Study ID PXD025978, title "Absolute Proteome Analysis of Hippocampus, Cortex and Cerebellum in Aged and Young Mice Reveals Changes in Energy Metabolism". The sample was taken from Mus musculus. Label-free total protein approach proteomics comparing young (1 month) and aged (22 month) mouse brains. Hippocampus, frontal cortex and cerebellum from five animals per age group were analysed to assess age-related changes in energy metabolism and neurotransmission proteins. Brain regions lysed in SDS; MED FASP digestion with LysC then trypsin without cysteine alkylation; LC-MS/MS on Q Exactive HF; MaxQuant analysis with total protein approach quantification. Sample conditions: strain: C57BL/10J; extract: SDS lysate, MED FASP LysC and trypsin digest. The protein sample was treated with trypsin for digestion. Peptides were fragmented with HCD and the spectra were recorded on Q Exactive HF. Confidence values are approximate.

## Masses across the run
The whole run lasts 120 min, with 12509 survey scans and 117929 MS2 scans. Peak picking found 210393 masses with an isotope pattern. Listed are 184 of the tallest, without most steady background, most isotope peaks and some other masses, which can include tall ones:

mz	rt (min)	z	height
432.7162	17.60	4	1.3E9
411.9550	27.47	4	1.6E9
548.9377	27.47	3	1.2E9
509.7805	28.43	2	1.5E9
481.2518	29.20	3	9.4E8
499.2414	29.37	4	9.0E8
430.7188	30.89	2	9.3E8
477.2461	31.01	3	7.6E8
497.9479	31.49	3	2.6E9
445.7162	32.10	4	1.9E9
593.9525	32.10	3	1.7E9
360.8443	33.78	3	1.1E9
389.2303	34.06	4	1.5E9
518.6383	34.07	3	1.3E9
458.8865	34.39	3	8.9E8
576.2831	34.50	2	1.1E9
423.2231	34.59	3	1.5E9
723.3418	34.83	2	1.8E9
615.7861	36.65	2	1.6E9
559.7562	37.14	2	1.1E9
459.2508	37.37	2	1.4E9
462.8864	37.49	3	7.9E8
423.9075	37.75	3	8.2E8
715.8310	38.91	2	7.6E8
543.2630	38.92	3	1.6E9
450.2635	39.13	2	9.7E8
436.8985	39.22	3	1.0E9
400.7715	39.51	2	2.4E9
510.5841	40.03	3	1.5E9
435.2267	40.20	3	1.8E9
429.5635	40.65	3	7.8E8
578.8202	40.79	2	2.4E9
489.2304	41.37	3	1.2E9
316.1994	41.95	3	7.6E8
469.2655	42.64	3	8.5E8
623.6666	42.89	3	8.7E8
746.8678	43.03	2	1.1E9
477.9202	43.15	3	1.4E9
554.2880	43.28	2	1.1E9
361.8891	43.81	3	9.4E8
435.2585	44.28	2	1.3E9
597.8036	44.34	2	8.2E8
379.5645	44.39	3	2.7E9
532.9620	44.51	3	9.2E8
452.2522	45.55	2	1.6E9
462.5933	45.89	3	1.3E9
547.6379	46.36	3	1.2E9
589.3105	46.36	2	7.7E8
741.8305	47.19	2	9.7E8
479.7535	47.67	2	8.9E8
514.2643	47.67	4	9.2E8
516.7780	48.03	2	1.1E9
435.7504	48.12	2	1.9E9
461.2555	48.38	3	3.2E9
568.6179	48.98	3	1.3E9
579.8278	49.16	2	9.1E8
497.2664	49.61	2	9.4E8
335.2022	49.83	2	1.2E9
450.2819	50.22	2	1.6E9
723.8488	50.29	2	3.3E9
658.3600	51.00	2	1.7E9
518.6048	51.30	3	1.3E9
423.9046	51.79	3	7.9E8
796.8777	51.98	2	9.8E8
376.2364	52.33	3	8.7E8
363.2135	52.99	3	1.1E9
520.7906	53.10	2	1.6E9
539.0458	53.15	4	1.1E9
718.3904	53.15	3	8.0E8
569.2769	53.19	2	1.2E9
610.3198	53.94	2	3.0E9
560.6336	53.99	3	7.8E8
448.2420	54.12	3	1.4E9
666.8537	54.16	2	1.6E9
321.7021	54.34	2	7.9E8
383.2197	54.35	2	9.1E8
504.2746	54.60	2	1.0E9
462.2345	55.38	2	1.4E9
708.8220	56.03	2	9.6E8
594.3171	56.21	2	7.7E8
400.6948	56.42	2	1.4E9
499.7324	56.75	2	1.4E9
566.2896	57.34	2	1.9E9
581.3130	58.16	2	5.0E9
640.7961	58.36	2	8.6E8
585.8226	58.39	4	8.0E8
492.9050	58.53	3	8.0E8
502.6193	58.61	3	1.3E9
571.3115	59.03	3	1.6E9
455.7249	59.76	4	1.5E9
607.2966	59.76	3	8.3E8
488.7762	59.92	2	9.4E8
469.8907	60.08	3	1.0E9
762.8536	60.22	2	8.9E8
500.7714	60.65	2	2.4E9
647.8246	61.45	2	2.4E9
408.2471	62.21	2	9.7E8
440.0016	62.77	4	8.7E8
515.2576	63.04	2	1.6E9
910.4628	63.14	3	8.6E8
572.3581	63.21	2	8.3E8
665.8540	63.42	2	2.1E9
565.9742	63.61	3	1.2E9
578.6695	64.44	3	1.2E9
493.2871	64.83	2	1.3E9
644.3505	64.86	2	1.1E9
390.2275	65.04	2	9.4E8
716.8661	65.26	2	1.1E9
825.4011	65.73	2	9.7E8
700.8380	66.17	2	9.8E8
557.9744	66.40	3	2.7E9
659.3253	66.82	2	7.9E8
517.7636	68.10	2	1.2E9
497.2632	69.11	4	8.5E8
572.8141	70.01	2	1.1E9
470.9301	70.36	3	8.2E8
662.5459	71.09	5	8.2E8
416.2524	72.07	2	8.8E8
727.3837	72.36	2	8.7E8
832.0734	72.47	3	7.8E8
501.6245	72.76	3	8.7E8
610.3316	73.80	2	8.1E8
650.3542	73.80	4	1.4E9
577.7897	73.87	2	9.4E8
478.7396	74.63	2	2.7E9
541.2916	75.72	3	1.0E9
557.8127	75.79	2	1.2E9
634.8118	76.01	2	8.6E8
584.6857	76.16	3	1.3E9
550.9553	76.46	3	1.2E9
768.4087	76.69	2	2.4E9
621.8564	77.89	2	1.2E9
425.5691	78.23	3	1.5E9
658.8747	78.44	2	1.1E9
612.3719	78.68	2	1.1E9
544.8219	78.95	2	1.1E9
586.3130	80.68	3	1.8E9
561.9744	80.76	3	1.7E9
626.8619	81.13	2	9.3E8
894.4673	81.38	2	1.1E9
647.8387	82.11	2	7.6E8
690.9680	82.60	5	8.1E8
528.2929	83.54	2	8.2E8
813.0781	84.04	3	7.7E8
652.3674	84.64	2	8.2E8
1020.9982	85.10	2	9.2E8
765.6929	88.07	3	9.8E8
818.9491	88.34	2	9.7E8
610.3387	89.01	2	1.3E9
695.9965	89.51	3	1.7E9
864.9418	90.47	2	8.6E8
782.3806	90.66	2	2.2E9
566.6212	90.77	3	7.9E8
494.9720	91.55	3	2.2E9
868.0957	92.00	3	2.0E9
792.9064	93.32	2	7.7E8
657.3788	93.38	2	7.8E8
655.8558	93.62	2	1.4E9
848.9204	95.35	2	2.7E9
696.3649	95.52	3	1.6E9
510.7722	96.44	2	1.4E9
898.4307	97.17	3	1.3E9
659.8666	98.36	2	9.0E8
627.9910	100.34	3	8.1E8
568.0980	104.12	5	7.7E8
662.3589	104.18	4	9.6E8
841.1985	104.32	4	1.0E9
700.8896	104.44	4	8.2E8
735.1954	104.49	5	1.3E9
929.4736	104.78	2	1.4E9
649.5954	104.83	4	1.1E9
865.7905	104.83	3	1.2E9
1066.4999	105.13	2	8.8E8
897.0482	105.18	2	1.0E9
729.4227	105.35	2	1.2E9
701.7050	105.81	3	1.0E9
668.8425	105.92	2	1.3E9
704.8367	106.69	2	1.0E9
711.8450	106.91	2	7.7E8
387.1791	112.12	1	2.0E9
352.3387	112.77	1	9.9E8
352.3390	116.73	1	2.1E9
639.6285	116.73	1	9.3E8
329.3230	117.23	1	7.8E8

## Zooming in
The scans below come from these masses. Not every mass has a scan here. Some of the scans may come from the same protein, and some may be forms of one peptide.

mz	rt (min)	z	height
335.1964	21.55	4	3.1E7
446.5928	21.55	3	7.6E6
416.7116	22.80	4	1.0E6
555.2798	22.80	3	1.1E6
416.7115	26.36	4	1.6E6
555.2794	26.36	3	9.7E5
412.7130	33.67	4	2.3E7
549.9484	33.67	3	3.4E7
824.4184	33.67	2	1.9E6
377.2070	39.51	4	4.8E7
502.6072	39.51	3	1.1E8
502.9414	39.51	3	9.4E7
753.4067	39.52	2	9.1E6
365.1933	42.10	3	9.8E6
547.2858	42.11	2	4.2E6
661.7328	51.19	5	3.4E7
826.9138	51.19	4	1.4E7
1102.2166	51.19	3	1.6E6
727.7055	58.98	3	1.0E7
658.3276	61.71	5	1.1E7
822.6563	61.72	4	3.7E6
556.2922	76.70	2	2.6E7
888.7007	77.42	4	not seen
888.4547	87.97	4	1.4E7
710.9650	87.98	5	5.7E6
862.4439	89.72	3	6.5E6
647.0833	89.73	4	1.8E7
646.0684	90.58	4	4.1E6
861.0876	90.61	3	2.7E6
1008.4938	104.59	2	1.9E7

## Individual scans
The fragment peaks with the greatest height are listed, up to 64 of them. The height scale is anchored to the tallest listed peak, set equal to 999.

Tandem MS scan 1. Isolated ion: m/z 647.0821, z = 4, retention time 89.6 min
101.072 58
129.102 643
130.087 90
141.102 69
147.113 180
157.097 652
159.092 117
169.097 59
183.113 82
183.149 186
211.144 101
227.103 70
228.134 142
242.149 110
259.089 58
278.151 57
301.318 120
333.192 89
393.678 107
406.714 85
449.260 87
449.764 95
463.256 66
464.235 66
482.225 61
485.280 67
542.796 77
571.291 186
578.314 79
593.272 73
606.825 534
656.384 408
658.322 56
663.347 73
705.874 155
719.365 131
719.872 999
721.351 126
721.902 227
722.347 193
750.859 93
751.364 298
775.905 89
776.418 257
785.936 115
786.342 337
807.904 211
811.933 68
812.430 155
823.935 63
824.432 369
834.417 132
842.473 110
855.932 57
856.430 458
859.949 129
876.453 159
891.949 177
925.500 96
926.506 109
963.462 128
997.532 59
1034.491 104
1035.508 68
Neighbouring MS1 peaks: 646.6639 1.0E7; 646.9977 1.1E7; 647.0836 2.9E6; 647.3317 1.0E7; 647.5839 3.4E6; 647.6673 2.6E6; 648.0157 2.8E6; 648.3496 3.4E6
Annotation:
147.113  y1 +K
333.192  y2 +W
464.235  y3 +M
593.272  y4 +E
834.417  y6 +LQ
963.462  y7 +E
1034.491  y8 +A
751.364  y13^2
542.796  b10^2
578.314  b11^2 +A
606.825  b12^2 +G
719.872  b14^2 +PE
776.418  b15^2 +L
811.933  b16^2 +A
876.453  b17^2 +E
129.102  y1-H2O
130.087  y1-NH3
824.432  b7-NH3
101.072  imm Q
159.092  imm W
Suggested sequence: ERQRTLGTAAAGPELAELQEMWK
Confidence in the match: 99%
Protein: Spectrin beta chain (Sptbn2, Q68FG2)

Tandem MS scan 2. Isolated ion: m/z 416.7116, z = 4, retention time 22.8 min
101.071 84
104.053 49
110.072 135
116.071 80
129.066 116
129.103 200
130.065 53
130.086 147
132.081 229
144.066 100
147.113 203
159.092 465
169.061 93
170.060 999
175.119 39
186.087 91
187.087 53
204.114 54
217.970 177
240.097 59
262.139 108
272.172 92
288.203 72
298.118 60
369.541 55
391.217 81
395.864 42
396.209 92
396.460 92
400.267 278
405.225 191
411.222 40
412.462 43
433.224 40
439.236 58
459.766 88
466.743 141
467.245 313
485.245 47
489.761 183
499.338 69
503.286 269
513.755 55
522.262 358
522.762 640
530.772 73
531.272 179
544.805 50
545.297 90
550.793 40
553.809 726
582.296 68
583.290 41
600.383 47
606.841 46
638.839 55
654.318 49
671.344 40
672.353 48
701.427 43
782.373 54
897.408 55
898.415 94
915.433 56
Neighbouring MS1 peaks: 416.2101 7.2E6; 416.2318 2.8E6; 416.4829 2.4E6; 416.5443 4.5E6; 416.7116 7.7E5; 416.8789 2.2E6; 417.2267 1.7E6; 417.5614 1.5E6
Annotation:
147.113  y1 +K
582.296  y9^2
638.839  y10^2 +L
915.433  b7
129.103  y1-H2O
130.086  y1-NH3
606.841  y10-CH4SO^2
240.097  b2-NH3
897.408  b7-H2O
898.415  b7-NH3
101.071  a1
412.462  precursor-NH3^4
104.053  imm M
Suggested sequence: QQMLEREM(ox)AVREK
Confidence in the match: 90%
Protein: Spectrin beta chain (Sptbn2, Q68FG2)
Likely co-fragmented peptide: GQQALHPTQTTVPRK/4 at m/z 416.23, with b2 186.087, y3 400.267, y4 499.338, y5 600.383, y6 701.427

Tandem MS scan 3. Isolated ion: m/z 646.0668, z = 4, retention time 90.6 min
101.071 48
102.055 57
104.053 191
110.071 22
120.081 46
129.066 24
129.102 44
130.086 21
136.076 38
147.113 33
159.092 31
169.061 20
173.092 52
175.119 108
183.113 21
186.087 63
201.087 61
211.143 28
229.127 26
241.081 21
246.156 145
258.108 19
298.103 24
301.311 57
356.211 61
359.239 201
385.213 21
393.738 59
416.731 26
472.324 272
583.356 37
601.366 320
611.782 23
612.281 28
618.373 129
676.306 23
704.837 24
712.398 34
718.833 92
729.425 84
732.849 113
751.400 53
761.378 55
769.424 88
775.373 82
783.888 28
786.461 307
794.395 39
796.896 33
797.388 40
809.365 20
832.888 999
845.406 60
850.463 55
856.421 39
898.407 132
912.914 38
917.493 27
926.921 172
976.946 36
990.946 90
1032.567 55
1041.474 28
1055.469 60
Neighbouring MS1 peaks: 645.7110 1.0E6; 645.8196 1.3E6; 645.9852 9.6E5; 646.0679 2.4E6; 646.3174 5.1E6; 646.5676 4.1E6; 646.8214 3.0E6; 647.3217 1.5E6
Annotation:
175.119  y1 +R
246.156  y2 +A
359.239  y3 +L
472.324  y4 +L
601.366  y5 +E
729.425  y6 +Q
917.493  y8 +MG
794.395  y21^3
201.087  b2 +AE
856.421  b8
718.833  b13^2
775.373  b14^2 +I
832.888  b15^2 +D
898.407  b16^2 +M
926.921  b17^2 +G
990.946  b18^2 +Q
1055.469  b19^2 +E
229.127  y2-NH3
583.356  y5-H2O
712.398  y6-NH3
356.211  y6-H2O^2
769.424  y7-NH3
385.213  y7-NH3^2
173.092  a2
186.087  GQ internal
258.108  QE internal
101.071  imm Q
102.055  imm E
104.053  imm M
120.081  imm F
Suggested sequence: AEIEARADRFSSCIDMGQELLAR
Confidence in the match: 99%
Protein: Spectrin beta chain (Sptbn2, Q68FG2)

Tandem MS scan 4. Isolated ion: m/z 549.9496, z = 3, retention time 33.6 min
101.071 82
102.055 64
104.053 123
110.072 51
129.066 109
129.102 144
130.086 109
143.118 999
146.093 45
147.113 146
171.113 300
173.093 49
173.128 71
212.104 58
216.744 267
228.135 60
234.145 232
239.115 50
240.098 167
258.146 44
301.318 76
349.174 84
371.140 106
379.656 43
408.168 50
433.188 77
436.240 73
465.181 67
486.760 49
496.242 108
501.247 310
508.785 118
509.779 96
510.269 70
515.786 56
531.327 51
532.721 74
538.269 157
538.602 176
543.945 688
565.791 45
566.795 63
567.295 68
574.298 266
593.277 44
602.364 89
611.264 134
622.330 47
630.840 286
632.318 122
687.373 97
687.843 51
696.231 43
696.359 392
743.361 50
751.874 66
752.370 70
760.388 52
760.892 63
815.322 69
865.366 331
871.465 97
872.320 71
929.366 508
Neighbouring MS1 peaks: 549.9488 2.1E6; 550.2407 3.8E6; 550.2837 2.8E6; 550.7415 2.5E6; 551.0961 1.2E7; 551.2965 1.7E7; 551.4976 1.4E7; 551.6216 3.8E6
Compared with scan 2, the neutral mass is about 15.99 Da lighter. Shared peaks include scan 2's y1. Moved by the same mass, divided by the ion's charge: that scan's y9^2 to 574.298, y10^2 to 630.840.
Annotation:
147.113  y1 +K
531.327  y4 +VRE
602.364  y5 +A
509.779  y8^2 +REM
574.298  y9^2 +E
630.840  y10^2 +L
696.359  y11^2 +M
760.388  y12^2 +Q
501.247  b4
129.102  y1-H2O
130.086  y1-NH3
258.146  y2-H2O
565.791  y9-NH3^2
622.330  y10-NH3^2
687.843  y11-NH3^2
751.874  y12-NH3^2
239.115  b2-H2O
240.098  b2-NH3
371.140  b3-NH3
101.071  a1
543.945  precursor-H2O^3
102.055  imm E
104.053  imm M
752.370  y12-NH3^2 13C
760.892  y12^2 13C
Suggested sequence: QQMLEREMAVREK
Confidence in the match: 99%
Protein: Spectrin beta chain (Sptbn2, Q68FG2)

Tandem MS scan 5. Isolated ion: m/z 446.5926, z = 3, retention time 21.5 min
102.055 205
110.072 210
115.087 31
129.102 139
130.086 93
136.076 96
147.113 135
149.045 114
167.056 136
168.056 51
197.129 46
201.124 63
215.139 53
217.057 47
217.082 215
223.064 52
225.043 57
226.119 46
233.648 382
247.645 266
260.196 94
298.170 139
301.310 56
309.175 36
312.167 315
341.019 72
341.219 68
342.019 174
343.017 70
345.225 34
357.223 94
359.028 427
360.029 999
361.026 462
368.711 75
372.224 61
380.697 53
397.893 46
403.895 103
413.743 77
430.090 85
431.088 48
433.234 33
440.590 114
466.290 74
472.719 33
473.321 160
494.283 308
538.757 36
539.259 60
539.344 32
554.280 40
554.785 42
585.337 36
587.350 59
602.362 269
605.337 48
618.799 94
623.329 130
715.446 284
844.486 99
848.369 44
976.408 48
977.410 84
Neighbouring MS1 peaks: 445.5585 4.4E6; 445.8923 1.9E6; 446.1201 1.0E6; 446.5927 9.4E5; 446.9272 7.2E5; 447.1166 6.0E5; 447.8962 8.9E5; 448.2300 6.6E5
Annotation:
147.113  y1 +K
473.321  y4 +LRG
602.362  y5 +E
715.446  y6 +L
844.486  y7 +E
357.223  b3 +RLS
494.283  b4 +H
247.645  b4^2
623.329  b5 +E
312.167  b5^2
368.711  b6^2 +L
433.234  b7^2 +E
129.102  y1-H2O
130.086  y1-NH3
585.337  y5-NH3
413.743  y7-H2O^2
466.290  a4
440.590  precursor-H2O^3
102.055  imm E
110.072  imm H
Suggested sequence: RLSHELELRGK
Confidence in the match: 99%
Protein: Spectrin beta chain (Sptbn2, Q68FG2)

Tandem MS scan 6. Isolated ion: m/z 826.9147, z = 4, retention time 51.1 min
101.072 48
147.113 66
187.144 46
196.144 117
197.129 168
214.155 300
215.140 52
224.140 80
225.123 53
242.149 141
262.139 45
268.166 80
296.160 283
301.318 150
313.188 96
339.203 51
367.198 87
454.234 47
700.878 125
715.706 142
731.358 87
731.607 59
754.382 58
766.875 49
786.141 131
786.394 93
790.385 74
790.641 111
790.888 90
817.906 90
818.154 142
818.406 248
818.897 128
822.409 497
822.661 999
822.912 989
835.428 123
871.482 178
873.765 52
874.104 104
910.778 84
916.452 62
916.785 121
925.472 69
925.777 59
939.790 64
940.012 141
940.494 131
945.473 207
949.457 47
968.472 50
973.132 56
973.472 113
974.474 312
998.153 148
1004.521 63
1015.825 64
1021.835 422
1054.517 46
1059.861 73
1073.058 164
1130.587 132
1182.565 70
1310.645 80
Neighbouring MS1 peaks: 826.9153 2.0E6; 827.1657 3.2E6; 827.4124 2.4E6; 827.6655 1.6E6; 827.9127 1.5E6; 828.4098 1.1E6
Annotation:
147.113  y1 +K
262.139  y2 +D
871.482  y15^2
940.012  y16^2 +H
1004.521  y17^2 +E
1073.058  y18^2 +H
715.706  y18^3
1130.587  y19^2 +D
835.428  y21^3 +MI
873.765  y22^3 +D
916.452  y23^3 +Q
945.473  y24^3 +S
974.474  y25^3 +S
998.153  y26^3 +A
1021.835  y27^3 +A
242.149  b2 +QL
313.188  b3 +A
224.140  b2-H2O
225.123  b2-NH3
296.160  b3-NH3
367.198  b4-NH3
454.234  b5-NH3
101.072  a1
214.155  a2
822.409  precursor-H2O^4
822.661  precursor-NH3^4
187.144  LT-CO internal
197.129  LT-H2O internal
215.140  LT internal
822.912  precursor-NH3^4 13C
874.104  y22^3 13C
916.785  y23^3 13C
Suggested sequence: QLAASSQDMIDHEHPESTRLTIRQAQVDK
Confidence in the match: 99%
Protein: Spectrin beta chain (Sptbn2, Q68FG2)

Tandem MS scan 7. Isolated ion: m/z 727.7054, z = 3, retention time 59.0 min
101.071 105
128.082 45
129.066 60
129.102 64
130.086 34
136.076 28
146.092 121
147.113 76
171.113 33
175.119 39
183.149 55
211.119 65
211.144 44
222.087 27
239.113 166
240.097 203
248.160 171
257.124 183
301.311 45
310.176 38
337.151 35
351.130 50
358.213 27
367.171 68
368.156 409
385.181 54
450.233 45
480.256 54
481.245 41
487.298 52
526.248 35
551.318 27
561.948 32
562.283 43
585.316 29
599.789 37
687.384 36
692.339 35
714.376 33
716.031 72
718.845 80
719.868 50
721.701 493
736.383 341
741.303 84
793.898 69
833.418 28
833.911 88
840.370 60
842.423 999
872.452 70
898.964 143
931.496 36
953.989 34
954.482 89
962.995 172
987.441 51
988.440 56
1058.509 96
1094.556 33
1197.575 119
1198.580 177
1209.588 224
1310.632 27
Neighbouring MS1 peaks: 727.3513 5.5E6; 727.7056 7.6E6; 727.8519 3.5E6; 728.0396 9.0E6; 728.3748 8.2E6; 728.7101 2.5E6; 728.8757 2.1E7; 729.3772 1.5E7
Annotation:
175.119  y1 +R
487.298  y4 +ALQ
687.384  y6 +AE
872.452  y8 +NA
736.383  y14^2
793.898  y15^2 +D
842.423  y16^2 +P
898.964  y17^2 +L
962.995  y18^2 +Q
257.124  b2 +QQ
385.181  b3 +Q
833.418  y16-H2O^2
833.911  y16-NH3^2
953.989  y18-H2O^2
954.482  y18-NH3^2
239.113  b2-H2O
240.097  b2-NH3
367.171  b3-H2O
368.156  b3-NH3
480.256  b4-H2O
692.339  b6-H2O
101.071  a1
721.701  precursor-H2O^3
183.149  LP-CO internal
211.144  LP internal
Suggested sequence: QQQLPDGTGRDLNAAEALQR
Confidence in the match: 90%
Protein: Spectrin beta chain (Sptbn2, Q68FG2)

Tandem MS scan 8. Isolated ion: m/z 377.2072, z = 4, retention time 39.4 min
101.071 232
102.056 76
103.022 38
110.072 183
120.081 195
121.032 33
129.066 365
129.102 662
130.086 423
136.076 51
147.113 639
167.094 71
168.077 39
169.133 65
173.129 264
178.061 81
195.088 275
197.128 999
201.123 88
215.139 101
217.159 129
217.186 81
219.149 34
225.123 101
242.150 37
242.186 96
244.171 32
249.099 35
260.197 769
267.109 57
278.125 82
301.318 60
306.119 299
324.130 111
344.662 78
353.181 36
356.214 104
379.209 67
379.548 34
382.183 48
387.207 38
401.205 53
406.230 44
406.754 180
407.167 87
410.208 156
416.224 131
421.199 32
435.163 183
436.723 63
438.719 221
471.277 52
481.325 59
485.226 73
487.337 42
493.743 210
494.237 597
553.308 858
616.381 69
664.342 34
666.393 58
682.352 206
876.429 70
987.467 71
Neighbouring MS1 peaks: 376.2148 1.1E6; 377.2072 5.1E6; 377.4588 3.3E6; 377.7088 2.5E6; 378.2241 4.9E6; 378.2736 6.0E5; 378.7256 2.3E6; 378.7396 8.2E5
Annotation:
147.113  y1 +K
260.197  y2 +L
406.754  y7^2
471.277  y8^2 +E
379.209  y10^3 +GH
129.102  y1-H2O
130.086  y1-NH3
242.186  y2-H2O
225.123  b2-H2O
353.181  b3-H2O
410.208  b4-H2O
102.056  a1
215.139  a2
306.119  GHE-H2O internal
324.130  GHE internal
553.308  PRIAD internal
666.393  PRIADL internal
101.071  imm Q
110.072  imm H
Suggested sequence: EIQGHEPRIADLK
Confidence in the match: 90%
Protein: Spectrin beta chain (Sptbn2, Q68FG2)

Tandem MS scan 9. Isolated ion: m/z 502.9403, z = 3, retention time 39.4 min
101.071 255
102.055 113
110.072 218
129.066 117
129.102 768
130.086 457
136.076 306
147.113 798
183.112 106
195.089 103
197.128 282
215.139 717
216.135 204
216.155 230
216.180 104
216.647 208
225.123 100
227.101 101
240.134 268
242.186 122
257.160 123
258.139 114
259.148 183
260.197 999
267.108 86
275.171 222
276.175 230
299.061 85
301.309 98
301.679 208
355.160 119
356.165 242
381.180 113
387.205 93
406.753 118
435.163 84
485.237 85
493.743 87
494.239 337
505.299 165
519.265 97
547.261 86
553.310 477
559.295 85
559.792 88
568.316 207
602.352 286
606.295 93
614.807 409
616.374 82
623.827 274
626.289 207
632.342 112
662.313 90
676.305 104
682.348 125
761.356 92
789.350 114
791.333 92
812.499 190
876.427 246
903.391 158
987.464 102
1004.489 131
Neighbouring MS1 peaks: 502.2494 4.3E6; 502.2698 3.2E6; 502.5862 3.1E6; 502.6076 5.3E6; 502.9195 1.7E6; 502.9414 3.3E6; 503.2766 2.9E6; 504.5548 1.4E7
Annotation:
147.113  y1 +K
260.197  y2 +L
812.499  y7
406.753  y7^2
568.316  y10^2 +GHE
632.342  y11^2 +Q
129.102  y1-H2O
130.086  y1-NH3
242.186  y2-H2O
623.827  y11-NH3^2
225.123  b2-H2O
547.261  b5-H2O
676.305  b6-H2O
614.807  b11-H2O^2
102.055  a1
215.139  a2
553.310  PRIAD internal
101.071  imm Q
110.072  imm H
Suggested sequence: EIQGHEPRIADLK selected as M+1
Confidence in the match: 90%
Protein: Spectrin beta chain (Sptbn2, Q68FG2)

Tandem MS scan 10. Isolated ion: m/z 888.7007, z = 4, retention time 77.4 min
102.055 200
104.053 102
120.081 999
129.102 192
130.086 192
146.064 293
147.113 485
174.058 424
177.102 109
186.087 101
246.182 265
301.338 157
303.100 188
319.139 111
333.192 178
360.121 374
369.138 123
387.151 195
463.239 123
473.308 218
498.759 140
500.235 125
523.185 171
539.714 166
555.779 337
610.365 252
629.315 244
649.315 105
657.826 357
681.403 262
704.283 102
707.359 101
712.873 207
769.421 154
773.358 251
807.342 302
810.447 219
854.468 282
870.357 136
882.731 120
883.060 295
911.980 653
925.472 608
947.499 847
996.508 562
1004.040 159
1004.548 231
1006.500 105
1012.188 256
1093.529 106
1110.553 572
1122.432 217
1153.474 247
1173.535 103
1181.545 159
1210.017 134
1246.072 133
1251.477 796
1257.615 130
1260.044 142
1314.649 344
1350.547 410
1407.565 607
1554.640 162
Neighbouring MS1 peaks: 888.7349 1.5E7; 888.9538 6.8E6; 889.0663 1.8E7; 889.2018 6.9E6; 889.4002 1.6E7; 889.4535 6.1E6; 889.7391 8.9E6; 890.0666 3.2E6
Annotation:
147.113  y1 +K
333.192  y2 +W
712.873  y14^2
769.421  y15^2 +I
854.468  y17^2 +GL
911.980  y18^2 +N(deam)
947.499  y19^2 +A
1004.040  y20^2 +L
1012.188  y30^3
773.358  b15^2
129.102  y1-H2O
130.086  y1-NH3
387.151  b4-H2O
500.235  b5-H2O
186.087  AGG internal
102.055  imm E
1004.548  y20^2 13C
Suggested sequence: DTSTIGQERVDSANALAN(deam)GLIAGGHAARATVAEWK
Confidence in the match: 90%
Protein: Spectrin beta chain (Sptbn2, Q68FG2)

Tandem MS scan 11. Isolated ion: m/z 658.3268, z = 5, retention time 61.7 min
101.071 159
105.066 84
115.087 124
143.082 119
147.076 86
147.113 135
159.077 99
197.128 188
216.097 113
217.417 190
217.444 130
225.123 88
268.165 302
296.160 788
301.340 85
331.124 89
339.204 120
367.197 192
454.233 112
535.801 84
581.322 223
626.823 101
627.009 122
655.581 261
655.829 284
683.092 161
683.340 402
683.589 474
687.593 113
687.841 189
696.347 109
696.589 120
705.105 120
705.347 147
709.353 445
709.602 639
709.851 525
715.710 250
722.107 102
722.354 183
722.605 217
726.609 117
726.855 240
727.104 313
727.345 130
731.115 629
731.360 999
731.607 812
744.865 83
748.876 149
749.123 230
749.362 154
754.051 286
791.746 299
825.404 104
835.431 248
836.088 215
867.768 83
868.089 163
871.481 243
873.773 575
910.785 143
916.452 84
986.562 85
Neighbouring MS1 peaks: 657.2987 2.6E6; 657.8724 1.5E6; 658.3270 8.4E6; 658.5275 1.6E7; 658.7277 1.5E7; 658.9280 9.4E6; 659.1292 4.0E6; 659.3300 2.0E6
Compared with scan 6, the neutral mass is about 17.03 Da lighter. The peaks in common include that scan's y1, y15^2, y18^3, y21^3, y22^3 and y23^3. Moved by the same mass: that scan's b2 to 225.123, b3 to 296.160.
Annotation:
147.113  y1 +K
871.481  y15^2
581.322  y15^3
627.009  y16^3 +H
715.710  y18^3 +HE
754.051  y19^3 +D
791.746  y20^3 +I
835.431  y21^3 +M
873.773  y22^3 +D
916.452  y23^3 +Q
225.123  b2 +(pyro)-QL
296.160  b3 +A
367.197  b4 +A
454.233  b5 +S
197.128  a2
268.165  a3
339.204  a4
331.124  SQD internal
101.071  imm Q
Suggested sequence: (pyro)-QLAASSQDMIDHEHPESTRLTIRQAQVDK
Confidence in the match: 90%
Protein: Spectrin beta chain (Sptbn2, Q68FG2)

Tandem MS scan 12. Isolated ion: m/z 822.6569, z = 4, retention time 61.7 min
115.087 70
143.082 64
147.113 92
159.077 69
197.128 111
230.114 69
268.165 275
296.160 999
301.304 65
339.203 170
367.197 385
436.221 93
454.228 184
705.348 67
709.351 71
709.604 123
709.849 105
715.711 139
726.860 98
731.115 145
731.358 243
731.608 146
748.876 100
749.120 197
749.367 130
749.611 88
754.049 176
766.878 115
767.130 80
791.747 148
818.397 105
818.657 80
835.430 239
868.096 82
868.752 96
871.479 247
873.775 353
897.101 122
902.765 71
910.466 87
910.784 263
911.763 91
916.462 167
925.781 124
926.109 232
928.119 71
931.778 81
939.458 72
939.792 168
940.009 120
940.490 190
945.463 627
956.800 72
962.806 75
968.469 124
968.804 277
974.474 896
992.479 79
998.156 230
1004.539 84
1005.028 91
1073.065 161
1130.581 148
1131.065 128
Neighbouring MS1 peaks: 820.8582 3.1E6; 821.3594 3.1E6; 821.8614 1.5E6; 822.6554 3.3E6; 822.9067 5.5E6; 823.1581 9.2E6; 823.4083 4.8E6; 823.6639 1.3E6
The same neutral mass as scan 11, at another charge and at about the same time. Recurring here: scan 11's y1, y15^2, y18^3, y19^3, y20^3, y21^3, y22^3 and y23^3.
Annotation:
147.113  y1 +K
871.479  y15^2
940.009  y16^2 +H
1004.539  y17^2 +E
1073.065  y18^2 +H
715.711  y18^3
1130.581  y19^2 +D
754.049  y19^3
791.747  y20^3 +I
835.430  y21^3 +M
873.775  y22^3 +D
916.462  y23^3 +Q
945.463  y24^3 +S
974.474  y25^3 +S
998.156  y26^3 +A
296.160  b3 +(pyro)-QLA
367.197  b4 +A
454.228  b5 +S
436.221  b5-H2O
197.128  a2
268.165  a3
339.203  a4
818.397  precursor-NH3^4
115.087  AA-CO internal
143.082  AA internal
159.077  AS internal
230.114  AAS internal
Suggested sequence: (pyro)-QLAASSQDMIDHEHPESTRLTIRQAQVDK
Confidence in the match: 90%
Protein: Spectrin beta chain (Sptbn2, Q68FG2)

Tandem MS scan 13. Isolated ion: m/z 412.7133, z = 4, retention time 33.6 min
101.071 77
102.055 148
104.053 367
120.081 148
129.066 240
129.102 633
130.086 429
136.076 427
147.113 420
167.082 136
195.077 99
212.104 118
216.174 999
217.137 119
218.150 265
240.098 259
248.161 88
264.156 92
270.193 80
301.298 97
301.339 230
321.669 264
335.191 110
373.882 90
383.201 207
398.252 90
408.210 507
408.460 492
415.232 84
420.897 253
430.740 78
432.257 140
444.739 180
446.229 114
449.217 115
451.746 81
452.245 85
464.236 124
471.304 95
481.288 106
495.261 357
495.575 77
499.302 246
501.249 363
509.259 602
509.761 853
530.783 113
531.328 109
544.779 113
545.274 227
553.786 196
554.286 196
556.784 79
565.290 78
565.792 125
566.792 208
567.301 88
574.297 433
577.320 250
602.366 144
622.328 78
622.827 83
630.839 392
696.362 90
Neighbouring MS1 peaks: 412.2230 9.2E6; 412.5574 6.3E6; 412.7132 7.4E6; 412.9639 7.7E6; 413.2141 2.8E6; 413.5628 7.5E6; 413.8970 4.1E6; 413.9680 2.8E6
The same neutral mass as scan 4, at another charge and at about the same time. Shared peaks include that scan's b4, y1, y4, y5, y9^2, y10^2 and y11^2.
Annotation:
147.113  y1 +K
432.257  y3 +RE
531.328  y4 +V
602.366  y5 +A
574.297  y9^2
383.201  y9^3
630.839  y10^2 +L
420.897  y10^3
696.362  y11^2 +M
501.249  b4
129.102  y1-H2O
130.086  y1-NH3
415.232  y3-NH3
565.290  y9-H2O^2
565.792  y9-NH3^2
622.328  y10-NH3^2
240.098  b2-NH3
449.217  b7-H2O^2
101.071  a1
408.210  precursor-H2O^4
408.460  precursor-NH3^4
102.055  imm E
104.053  imm M
622.827  y10-NH3^2 13C
Suggested sequence: QQMLEREMAVREK
Confidence in the match: 99%
Protein: Spectrin beta chain (Sptbn2, Q68FG2)

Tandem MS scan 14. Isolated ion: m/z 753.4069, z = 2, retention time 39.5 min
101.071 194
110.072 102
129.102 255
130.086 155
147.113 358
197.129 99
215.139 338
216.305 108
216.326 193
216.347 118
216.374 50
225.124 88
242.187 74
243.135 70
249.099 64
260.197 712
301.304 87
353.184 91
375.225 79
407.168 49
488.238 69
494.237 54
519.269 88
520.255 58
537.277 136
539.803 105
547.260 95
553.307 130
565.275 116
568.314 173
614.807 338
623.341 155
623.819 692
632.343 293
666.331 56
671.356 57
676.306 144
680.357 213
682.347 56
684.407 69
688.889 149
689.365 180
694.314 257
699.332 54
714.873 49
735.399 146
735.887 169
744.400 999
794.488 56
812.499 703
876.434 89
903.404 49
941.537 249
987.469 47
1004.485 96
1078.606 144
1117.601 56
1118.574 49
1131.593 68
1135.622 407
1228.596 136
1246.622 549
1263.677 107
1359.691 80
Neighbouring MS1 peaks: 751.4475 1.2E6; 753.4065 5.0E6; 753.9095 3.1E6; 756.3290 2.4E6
Annotation:
147.113  y1 +K
260.197  y2 +L
375.225  y3 +D
812.499  y7
941.537  y8 +E
1078.606  y9 +H
539.803  y9^2
1135.622  y10 +G
568.314  y10^2
1263.677  y11 +Q
632.343  y11^2
688.889  y12^2 +I
243.135  b2 +EI
565.275  b5 +QGH
694.314  b6 +E
1131.593  b10
1246.622  b11 +D
623.819  b11^2
1359.691  b12 +L
680.357  b12^2
129.102  y1-H2O
130.086  y1-NH3
242.187  y2-H2O
794.488  y7-H2O
1117.601  y10-H2O
1118.574  y10-NH3
623.341  y11-H2O^2
225.124  b2-H2O
353.184  b3-H2O
547.260  b5-H2O
676.306  b6-H2O
1228.596  b11-H2O
614.807  b11-H2O^2
671.356  b12-H2O^2
215.139  a2
537.277  a5
744.400  precursor-H2O^2
553.307  PRIAD internal
101.071  imm Q
110.072  imm H
Suggested sequence: EIQGHEPRIADLK
Confidence in the match: 99%
Protein: Spectrin beta chain (Sptbn2, Q68FG2)

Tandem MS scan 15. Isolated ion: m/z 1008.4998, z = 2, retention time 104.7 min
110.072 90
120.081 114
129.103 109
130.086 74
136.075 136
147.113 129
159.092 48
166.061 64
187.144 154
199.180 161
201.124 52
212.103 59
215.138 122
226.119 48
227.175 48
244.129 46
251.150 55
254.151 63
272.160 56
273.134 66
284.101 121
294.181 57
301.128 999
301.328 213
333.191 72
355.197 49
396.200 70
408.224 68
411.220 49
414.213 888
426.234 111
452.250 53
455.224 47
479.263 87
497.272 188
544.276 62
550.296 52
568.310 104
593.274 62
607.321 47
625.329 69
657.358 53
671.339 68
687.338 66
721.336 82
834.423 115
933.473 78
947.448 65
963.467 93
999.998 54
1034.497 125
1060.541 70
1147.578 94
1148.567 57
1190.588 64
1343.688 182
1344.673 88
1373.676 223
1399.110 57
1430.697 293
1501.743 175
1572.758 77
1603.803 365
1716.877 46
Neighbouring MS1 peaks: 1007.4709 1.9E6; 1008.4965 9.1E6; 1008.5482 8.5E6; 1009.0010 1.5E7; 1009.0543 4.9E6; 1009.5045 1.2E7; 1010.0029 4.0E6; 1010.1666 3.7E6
Relative to scan 1, the neutral mass is about 569.31 Da lighter. Recurring here: that scan's y1, y2, y4, y6, y7 and y8.
Annotation:
147.113  y1 +K
333.191  y2 +W
593.274  y4 +EM
721.336  y5 +Q
834.423  y6 +L
963.467  y7 +E
1034.497  y8 +A
1147.578  y9 +L
1373.676  y11 +PE
687.338  y11^2
1430.697  y12 +G
1501.743  y13 +A
1572.758  y14 +A
215.138  b2 +TL
272.160  b3 +G
129.103  y1-H2O
130.086  y1-NH3
254.151  b3-H2O
355.197  b4-H2O
426.234  b5-H2O
497.272  b6-H2O
568.310  b7-H2O
625.329  b8-H2O
187.144  a2
999.998  precursor-NH3^2
226.119  AGP internal
244.129  TAA internal
159.092  imm W
Suggested sequence: TLGTAAAGPELAELQEMWK
Confidence in the match: 90%
Protein: Spectrin beta chain (Sptbn2, Q68FG2)

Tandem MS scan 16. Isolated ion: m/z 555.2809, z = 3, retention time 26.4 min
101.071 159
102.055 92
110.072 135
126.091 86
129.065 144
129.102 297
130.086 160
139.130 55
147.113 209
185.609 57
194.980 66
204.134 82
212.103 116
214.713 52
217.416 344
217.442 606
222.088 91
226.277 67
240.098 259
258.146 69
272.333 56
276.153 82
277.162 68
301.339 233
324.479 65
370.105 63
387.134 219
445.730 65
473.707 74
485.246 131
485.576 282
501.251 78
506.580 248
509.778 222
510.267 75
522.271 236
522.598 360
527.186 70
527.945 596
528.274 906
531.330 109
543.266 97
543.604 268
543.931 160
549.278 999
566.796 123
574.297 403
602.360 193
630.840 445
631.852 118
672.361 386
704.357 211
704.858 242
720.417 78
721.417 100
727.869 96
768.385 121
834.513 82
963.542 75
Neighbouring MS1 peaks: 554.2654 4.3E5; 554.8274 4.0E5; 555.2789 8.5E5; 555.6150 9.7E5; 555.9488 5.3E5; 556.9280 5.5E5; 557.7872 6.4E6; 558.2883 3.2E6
Against scan 4, the neutral mass is about 15.99 Da heavier. Shared peaks include scan 4's y1, y4, y5, y8^2, y9^2 and y10^2. Moved by the same mass, divided by the ion's charge: that scan's y11^2 to 704.357, y12^2 to 768.385.
Annotation:
147.113  y1 +K
276.153  y2 +E
531.330  y4 +VR
602.360  y5 +A
509.778  y8^2 +REM
574.297  y9^2 +E
630.840  y10^2 +L
704.357  y11^2 +M(ox)
768.385  y12^2 +Q
129.102  y1-H2O
130.086  y1-NH3
258.146  y2-H2O
672.361  y11-CH4SO^2
240.098  b2-NH3
387.134  b3-NH3
101.071  a1
549.278  precursor-H2O^3
528.274  LERE internal
102.055  imm E
704.858  y11^2 13C
Suggested sequence: QQM(ox)LEREMAVREK
Confidence in the match: 99%
Protein: Spectrin beta chain (Sptbn2, Q68FG2)

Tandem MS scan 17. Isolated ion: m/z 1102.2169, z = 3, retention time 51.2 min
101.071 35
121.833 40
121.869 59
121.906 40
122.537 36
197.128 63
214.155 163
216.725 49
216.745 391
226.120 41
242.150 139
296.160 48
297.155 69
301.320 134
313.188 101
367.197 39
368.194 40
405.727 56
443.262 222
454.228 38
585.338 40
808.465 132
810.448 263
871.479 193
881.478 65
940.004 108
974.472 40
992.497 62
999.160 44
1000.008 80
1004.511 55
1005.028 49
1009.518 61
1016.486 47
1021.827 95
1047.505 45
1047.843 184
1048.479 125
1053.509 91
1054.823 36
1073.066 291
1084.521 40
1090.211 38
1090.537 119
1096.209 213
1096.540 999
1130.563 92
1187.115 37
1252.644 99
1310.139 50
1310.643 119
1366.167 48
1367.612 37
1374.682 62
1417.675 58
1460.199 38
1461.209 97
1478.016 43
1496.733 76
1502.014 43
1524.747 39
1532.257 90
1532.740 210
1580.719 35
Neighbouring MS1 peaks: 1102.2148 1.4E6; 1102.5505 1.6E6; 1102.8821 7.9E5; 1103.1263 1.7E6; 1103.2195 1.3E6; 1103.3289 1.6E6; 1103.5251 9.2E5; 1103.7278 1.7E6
Same neutral mass as scan 6, at another charge and at about the same time. The peaks in common include that scan's b2, b3, y15^2, y16^2, y18^2, y19^2 and y27^3.
Annotation:
871.479  y15^2
940.004  y16^2 +H
1073.066  y18^2 +HE
1130.563  y19^2 +D
1187.115  y20^2 +I
1252.644  y21^2 +M
1310.139  y22^2 +D
1417.675  y24^2 +SQ
1461.209  y25^2 +S
1496.733  y26^2 +A
1532.257  y27^2 +A
1021.827  y27^3
242.150  b2 +QL
313.188  b3 +A
296.160  b3-NH3
367.197  b4-NH3
454.228  b5-NH3
101.071  a1
214.155  a2
1096.209  precursor-H2O^3
1096.540  precursor-NH3^3
1310.643  y22^2 13C
Suggested sequence: QLAASSQDMIDHEHPESTRLTIRQAQVDK
Confidence in the match: 90%
Protein: Spectrin beta chain (Sptbn2, Q68FG2)

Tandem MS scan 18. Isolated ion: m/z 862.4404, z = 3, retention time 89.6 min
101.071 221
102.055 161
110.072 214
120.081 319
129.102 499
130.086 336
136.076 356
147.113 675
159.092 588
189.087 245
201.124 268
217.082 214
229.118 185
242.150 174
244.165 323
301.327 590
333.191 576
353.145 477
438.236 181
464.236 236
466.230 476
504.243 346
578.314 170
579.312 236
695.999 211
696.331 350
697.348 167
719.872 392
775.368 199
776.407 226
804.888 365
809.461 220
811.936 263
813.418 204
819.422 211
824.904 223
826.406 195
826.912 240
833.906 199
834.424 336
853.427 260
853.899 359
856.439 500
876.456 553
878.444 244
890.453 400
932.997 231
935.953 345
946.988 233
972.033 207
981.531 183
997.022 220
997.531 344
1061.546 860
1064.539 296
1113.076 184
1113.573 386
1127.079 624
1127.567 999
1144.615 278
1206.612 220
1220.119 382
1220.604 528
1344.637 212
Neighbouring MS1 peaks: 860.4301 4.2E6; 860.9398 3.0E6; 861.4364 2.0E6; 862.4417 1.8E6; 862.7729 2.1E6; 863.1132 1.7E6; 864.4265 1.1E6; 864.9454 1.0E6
Same neutral mass as scan 1, at another charge and at about the same time. Recurring here: that scan's b14^2, b15^2, b16^2, b17^2, y1, y2, y3 and y6.
Annotation:
147.113  y1 +K
333.191  y2 +W
464.236  y3 +M
834.424  y6 +LQE
578.314  b11^2
719.872  b14^2 +GPE
776.407  b15^2 +L
811.936  b16^2 +A
876.456  b17^2 +E
932.997  b18^2 +L
997.022  b19^2 +Q
1061.546  b20^2 +E
1127.079  b21^2 +M
1220.119  b22^2 +W
129.102  y1-H2O
130.086  y1-NH3
102.055  a1
856.439  precursor-H2O^3
101.071  imm Q
159.092  imm W
997.531  b19^2 13C
Suggested sequence: ERQRTLGTAAAGPELAELQEMWK
Confidence in the match: 90%
Protein: Spectrin beta chain (Sptbn2, Q68FG2)

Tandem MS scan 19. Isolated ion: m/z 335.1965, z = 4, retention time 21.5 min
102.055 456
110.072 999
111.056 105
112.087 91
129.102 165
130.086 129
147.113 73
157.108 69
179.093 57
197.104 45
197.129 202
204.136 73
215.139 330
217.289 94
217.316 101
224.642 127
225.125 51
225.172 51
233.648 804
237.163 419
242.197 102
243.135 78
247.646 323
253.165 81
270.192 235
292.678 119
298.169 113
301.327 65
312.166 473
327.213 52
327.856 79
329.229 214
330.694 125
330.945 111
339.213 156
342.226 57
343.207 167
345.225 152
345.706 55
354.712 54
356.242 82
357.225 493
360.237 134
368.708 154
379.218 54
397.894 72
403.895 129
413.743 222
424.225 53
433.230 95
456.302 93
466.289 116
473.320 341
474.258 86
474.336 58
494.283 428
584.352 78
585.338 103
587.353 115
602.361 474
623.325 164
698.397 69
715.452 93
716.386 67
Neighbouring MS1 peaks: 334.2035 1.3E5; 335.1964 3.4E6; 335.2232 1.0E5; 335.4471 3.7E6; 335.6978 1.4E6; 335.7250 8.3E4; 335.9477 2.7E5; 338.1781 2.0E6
The same neutral mass as scan 5, at another charge and at about the same time. The peaks in common include that scan's b5, b5^2, b6^2, b7^2, y1, y4, y5 and y6.
Annotation:
147.113  y1 +K
204.136  y2 +G
360.237  y3 +R
473.320  y4 +L
237.163  y4^2
602.361  y5 +E
715.452  y6 +L
327.856  y8^3 +HE
270.192  b2 +RL
357.225  b3 +S
494.283  b4 +H
247.646  b4^2
623.325  b5 +E
312.166  b5^2
368.708  b6^2 +L
433.230  b7^2 +E
397.894  b10^3 +LRG
129.102  y1-H2O
130.086  y1-NH3
342.226  y3-H2O
343.207  y3-NH3
584.352  y5-H2O
585.338  y5-NH3
292.678  y5-H2O^2
413.743  y7-H2O^2
253.165  b2-NH3
339.213  b3-H2O
424.225  b7-H2O^2
242.197  a2
329.229  a3
466.289  a4
330.694  precursor-H2O^4
215.139  EL-CO internal
225.125  EL-H2O internal
243.135  EL internal
327.213  LRG internal
102.055  imm E
110.072  imm H
112.087  imm R-NH3
330.945  precursor-H2O^4 13C
Suggested sequence: RLSHELELRGK
Confidence in the match: 99%
Protein: Spectrin beta chain (Sptbn2, Q68FG2)

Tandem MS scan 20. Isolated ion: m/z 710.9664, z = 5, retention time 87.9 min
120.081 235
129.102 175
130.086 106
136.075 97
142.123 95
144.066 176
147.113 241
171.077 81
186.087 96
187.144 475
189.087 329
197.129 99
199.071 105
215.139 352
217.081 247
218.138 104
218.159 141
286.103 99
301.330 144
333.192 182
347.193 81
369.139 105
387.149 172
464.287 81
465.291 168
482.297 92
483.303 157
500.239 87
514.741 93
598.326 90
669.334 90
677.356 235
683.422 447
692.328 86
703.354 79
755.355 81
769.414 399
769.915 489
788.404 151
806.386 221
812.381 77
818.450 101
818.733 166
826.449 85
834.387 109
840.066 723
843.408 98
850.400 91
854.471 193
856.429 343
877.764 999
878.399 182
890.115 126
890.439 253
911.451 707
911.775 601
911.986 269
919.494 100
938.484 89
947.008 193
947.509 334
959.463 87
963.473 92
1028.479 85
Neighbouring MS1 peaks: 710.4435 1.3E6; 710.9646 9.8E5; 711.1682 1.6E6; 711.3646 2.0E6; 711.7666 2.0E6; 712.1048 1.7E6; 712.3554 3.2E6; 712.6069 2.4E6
Compared with scan 10, this peptide measures about 0.98 Da lighter. Shared peaks include scan 10's y1, y2, y15^2 and y17^2. Moved by the same mass, divided by the ion's charge: that scan's y19^2 to 947.008.
Annotation:
147.113  y1 +K
333.192  y2 +W
677.356  y13^2
769.414  y15^2 +IA
854.471  y17^2 +GL
947.008  y19^2 +AN
217.081  b2 +DT
129.102  y1-H2O
130.086  y1-NH3
199.071  b2-H2O
286.103  b3-H2O
387.149  b4-H2O
500.239  b5-H2O
189.087  a2
186.087  AGG internal
769.915  y15^2 13C
947.509  y19^2 13C
Suggested sequence: DTSTIGQERVDSANALANGLIAGGHAARATVAEWK
Confidence in the match: 60%
Not ruled out: something unlisted (prob. 40%)
Protein: Spectrin beta chain (Sptbn2, Q68FG2), if the peptide is right

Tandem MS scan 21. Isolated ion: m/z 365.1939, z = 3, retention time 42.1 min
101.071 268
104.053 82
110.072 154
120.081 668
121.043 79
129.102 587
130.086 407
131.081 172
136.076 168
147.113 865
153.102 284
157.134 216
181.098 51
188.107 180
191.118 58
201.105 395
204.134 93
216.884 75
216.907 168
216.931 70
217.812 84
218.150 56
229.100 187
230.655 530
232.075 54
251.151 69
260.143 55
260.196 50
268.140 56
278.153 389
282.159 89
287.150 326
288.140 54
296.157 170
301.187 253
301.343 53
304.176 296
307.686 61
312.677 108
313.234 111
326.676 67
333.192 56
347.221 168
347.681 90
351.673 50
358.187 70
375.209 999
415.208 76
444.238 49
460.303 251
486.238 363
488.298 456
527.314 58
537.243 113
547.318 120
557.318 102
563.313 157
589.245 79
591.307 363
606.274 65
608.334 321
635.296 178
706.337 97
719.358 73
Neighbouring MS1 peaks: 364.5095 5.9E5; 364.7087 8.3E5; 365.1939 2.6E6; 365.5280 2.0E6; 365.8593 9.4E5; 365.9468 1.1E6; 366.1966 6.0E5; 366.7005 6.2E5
Annotation:
147.113  y1 +K
278.153  y2 +M
606.274  y5 +CQP
304.176  b2 +FR
488.298  b4 +AL
591.307  b5 +C
296.157  b5^2
719.358  b6 +Q
129.102  y1-H2O
130.086  y1-NH3
260.143  y2-H2O
486.238  y4-NH3
589.245  y5-NH3
287.150  b2-NH3
358.187  b3-NH3
351.673  b6-NH3^2
347.221  a3
460.303  a4
563.313  a5
201.105  PM-CO internal
229.100  PM internal
232.075  CQ internal
444.238  RALC internal
101.071  imm Q
104.053  imm M
120.081  imm F
Suggested sequence: FRALCQPMK
Confidence in the match: 99%
Protein: Spectrin beta chain (Sptbn2, Q68FG2)

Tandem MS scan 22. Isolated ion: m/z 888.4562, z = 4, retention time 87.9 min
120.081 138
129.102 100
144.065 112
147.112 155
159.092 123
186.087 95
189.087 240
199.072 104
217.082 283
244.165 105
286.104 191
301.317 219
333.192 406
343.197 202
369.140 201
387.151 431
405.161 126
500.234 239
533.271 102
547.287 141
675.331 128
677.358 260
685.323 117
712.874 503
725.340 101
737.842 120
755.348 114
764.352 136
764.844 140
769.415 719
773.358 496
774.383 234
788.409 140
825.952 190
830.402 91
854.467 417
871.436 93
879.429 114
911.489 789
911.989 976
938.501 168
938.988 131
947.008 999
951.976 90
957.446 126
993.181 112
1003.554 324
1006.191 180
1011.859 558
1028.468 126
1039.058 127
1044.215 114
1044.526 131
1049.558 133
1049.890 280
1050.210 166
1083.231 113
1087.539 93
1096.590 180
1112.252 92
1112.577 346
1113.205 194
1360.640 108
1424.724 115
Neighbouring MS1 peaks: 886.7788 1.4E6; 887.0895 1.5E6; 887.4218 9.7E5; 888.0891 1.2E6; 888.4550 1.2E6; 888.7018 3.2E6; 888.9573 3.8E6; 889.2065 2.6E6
Against scan 10, this peptide measures about 0.98 Da lighter. Shared peaks include that scan's b15^2, y1, y2, y14^2, y15^2 and y17^2. Moved by the same mass, divided by the ion's charge: scan 10's y18^2 to 911.489, y19^2 to 947.008, y20^2 to 1003.554, y30^3 to 1011.859.
Annotation:
147.112  y1 +K
333.192  y2 +W
533.271  y4 +AE
677.358  y13^2
1424.724  y14 +A
712.874  y14^2
769.415  y15^2 +I
825.952  y16^2 +L
854.467  y17^2 +G
911.489  y18^2 +N
947.008  y19^2 +A
1003.554  y20^2 +L
1039.058  y21^2 +A
1011.859  y30^3
1049.558  y31^3 +I
1083.231  y32^3 +T
1112.252  y33^3 +S
217.082  b2 +DT
405.161  b4 +ST
1087.539  b10
1360.640  b13 +DSA
737.842  b14^2 +N
773.358  b15^2 +A
129.102  y1-H2O
938.501  y19-NH3^2
199.072  b2-H2O
286.104  b3-H2O
387.151  b4-H2O
500.234  b5-H2O
685.323  b7-H2O
764.352  b15-H2O^2
764.844  b15-NH3^2
189.087  a2
186.087  GQ internal
343.197  ATVA internal
159.092  imm W
911.989  y18^2 13C
1049.890  y31^3 13C
1112.577  y33^3 13C
Suggested sequence: DTSTIGQERVDSANALANGLIAGGHAARATVAEWK
Confidence in the match: 99%
Protein: Spectrin beta chain (Sptbn2, Q68FG2)

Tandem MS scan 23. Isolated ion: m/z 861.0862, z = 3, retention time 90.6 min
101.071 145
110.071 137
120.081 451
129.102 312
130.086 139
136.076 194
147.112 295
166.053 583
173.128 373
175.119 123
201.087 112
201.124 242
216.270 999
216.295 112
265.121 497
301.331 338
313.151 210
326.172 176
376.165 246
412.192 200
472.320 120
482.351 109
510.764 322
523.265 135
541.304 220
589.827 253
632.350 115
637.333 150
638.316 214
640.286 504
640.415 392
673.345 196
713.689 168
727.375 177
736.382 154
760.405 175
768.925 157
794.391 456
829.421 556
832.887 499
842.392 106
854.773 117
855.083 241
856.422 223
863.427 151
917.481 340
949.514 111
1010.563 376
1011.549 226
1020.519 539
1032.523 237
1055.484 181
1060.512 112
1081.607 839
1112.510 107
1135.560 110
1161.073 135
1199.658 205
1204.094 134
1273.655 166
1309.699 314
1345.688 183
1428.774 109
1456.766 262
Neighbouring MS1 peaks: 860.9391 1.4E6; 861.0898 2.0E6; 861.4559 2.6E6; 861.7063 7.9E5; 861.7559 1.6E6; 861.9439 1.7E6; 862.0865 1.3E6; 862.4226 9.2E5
The same neutral mass as scan 3, at another charge and at about the same time. The peaks in common include scan 3's b2, b8, b15^2, b19^2, y1, y4 and y8.
Annotation:
175.119  y1 +R
472.320  y4 +LLA
917.481  y8
1032.523  y9 +D
863.427  y15^2
201.087  b2 +AE
856.422  b8
832.887  b15^2
1055.484  b19^2
1204.094  b22^2 +LLA
855.083  precursor-H2O^3
101.071  imm Q
120.081  imm F
Suggested sequence: AEIEARADRFSSCIDMGQELLAR
Confidence in the match: 90%
Protein: Spectrin beta chain (Sptbn2, Q68FG2)

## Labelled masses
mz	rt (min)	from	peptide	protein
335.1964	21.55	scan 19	RLSHELELRGK	Sptbn2
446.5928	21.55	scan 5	RLSHELELRGK	Sptbn2
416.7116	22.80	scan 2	QQMLEREM(ox)AVREK	Sptbn2
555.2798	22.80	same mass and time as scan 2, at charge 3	QQMLEREM(ox)AVREK	Sptbn2
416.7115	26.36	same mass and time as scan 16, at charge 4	QQM(ox)LEREMAVREK	Sptbn2
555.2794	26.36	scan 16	QQM(ox)LEREMAVREK	Sptbn2
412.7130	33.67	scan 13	QQMLEREMAVREK	Sptbn2
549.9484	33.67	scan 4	QQMLEREMAVREK	Sptbn2
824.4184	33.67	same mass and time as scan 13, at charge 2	QQMLEREMAVREK	Sptbn2
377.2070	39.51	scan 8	EIQGHEPRIADLK	Sptbn2
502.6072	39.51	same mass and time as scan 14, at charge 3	EIQGHEPRIADLK	Sptbn2
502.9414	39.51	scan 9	EIQGHEPRIADLK selected as M+1	Sptbn2
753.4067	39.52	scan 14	EIQGHEPRIADLK	Sptbn2
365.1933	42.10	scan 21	FRALCQPMK	Sptbn2
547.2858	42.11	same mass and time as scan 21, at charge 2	FRALCQPMK	Sptbn2
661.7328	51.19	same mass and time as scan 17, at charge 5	QLAASSQDMIDHEHPESTRLTIRQAQVDK	Sptbn2
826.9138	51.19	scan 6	QLAASSQDMIDHEHPESTRLTIRQAQVDK	Sptbn2
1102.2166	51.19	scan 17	QLAASSQDMIDHEHPESTRLTIRQAQVDK	Sptbn2
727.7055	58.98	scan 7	QQQLPDGTGRDLNAAEALQR	Sptbn2
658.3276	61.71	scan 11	(pyro)-QLAASSQDMIDHEHPESTRLTIRQAQVDK	Sptbn2
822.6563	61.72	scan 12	(pyro)-QLAASSQDMIDHEHPESTRLTIRQAQVDK	Sptbn2
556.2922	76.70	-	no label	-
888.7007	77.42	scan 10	DTSTIGQERVDSANALAN(deam)GLIAGGHAARATVAEWK	Sptbn2
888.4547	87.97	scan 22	DTSTIGQERVDSANALANGLIAGGHAARATVAEWK	Sptbn2
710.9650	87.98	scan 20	DTSTIGQERVDSANALANGLIAGGHAARATVAEWK (uncertain)	Sptbn2, if the peptide is right
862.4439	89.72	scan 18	ERQRTLGTAAAGPELAELQEMWK	Sptbn2
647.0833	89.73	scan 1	ERQRTLGTAAAGPELAELQEMWK	Sptbn2
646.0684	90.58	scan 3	AEIEARADRFSSCIDMGQELLAR	Sptbn2
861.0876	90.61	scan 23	AEIEARADRFSSCIDMGQELLAR	Sptbn2
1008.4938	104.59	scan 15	TLGTAAAGPELAELQEMWK	Sptbn2

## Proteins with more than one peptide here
- Scans 1, 2, 3, 4, 5, 6, 7, 8, 9, 10, 11, 12, 13, 14, 15, 16, 17, 18, 19, 21, 22 and 23: 10 peptides of Spectrin beta chain (Sptbn2, Q68FG2). These scans cover residues 1425-1437, 1470-1478, 1536-1582, 1646-1674, 1742-1776, 1821-1840 and 1954-1976 of its 2388 residues. Scan 20 may belong here too.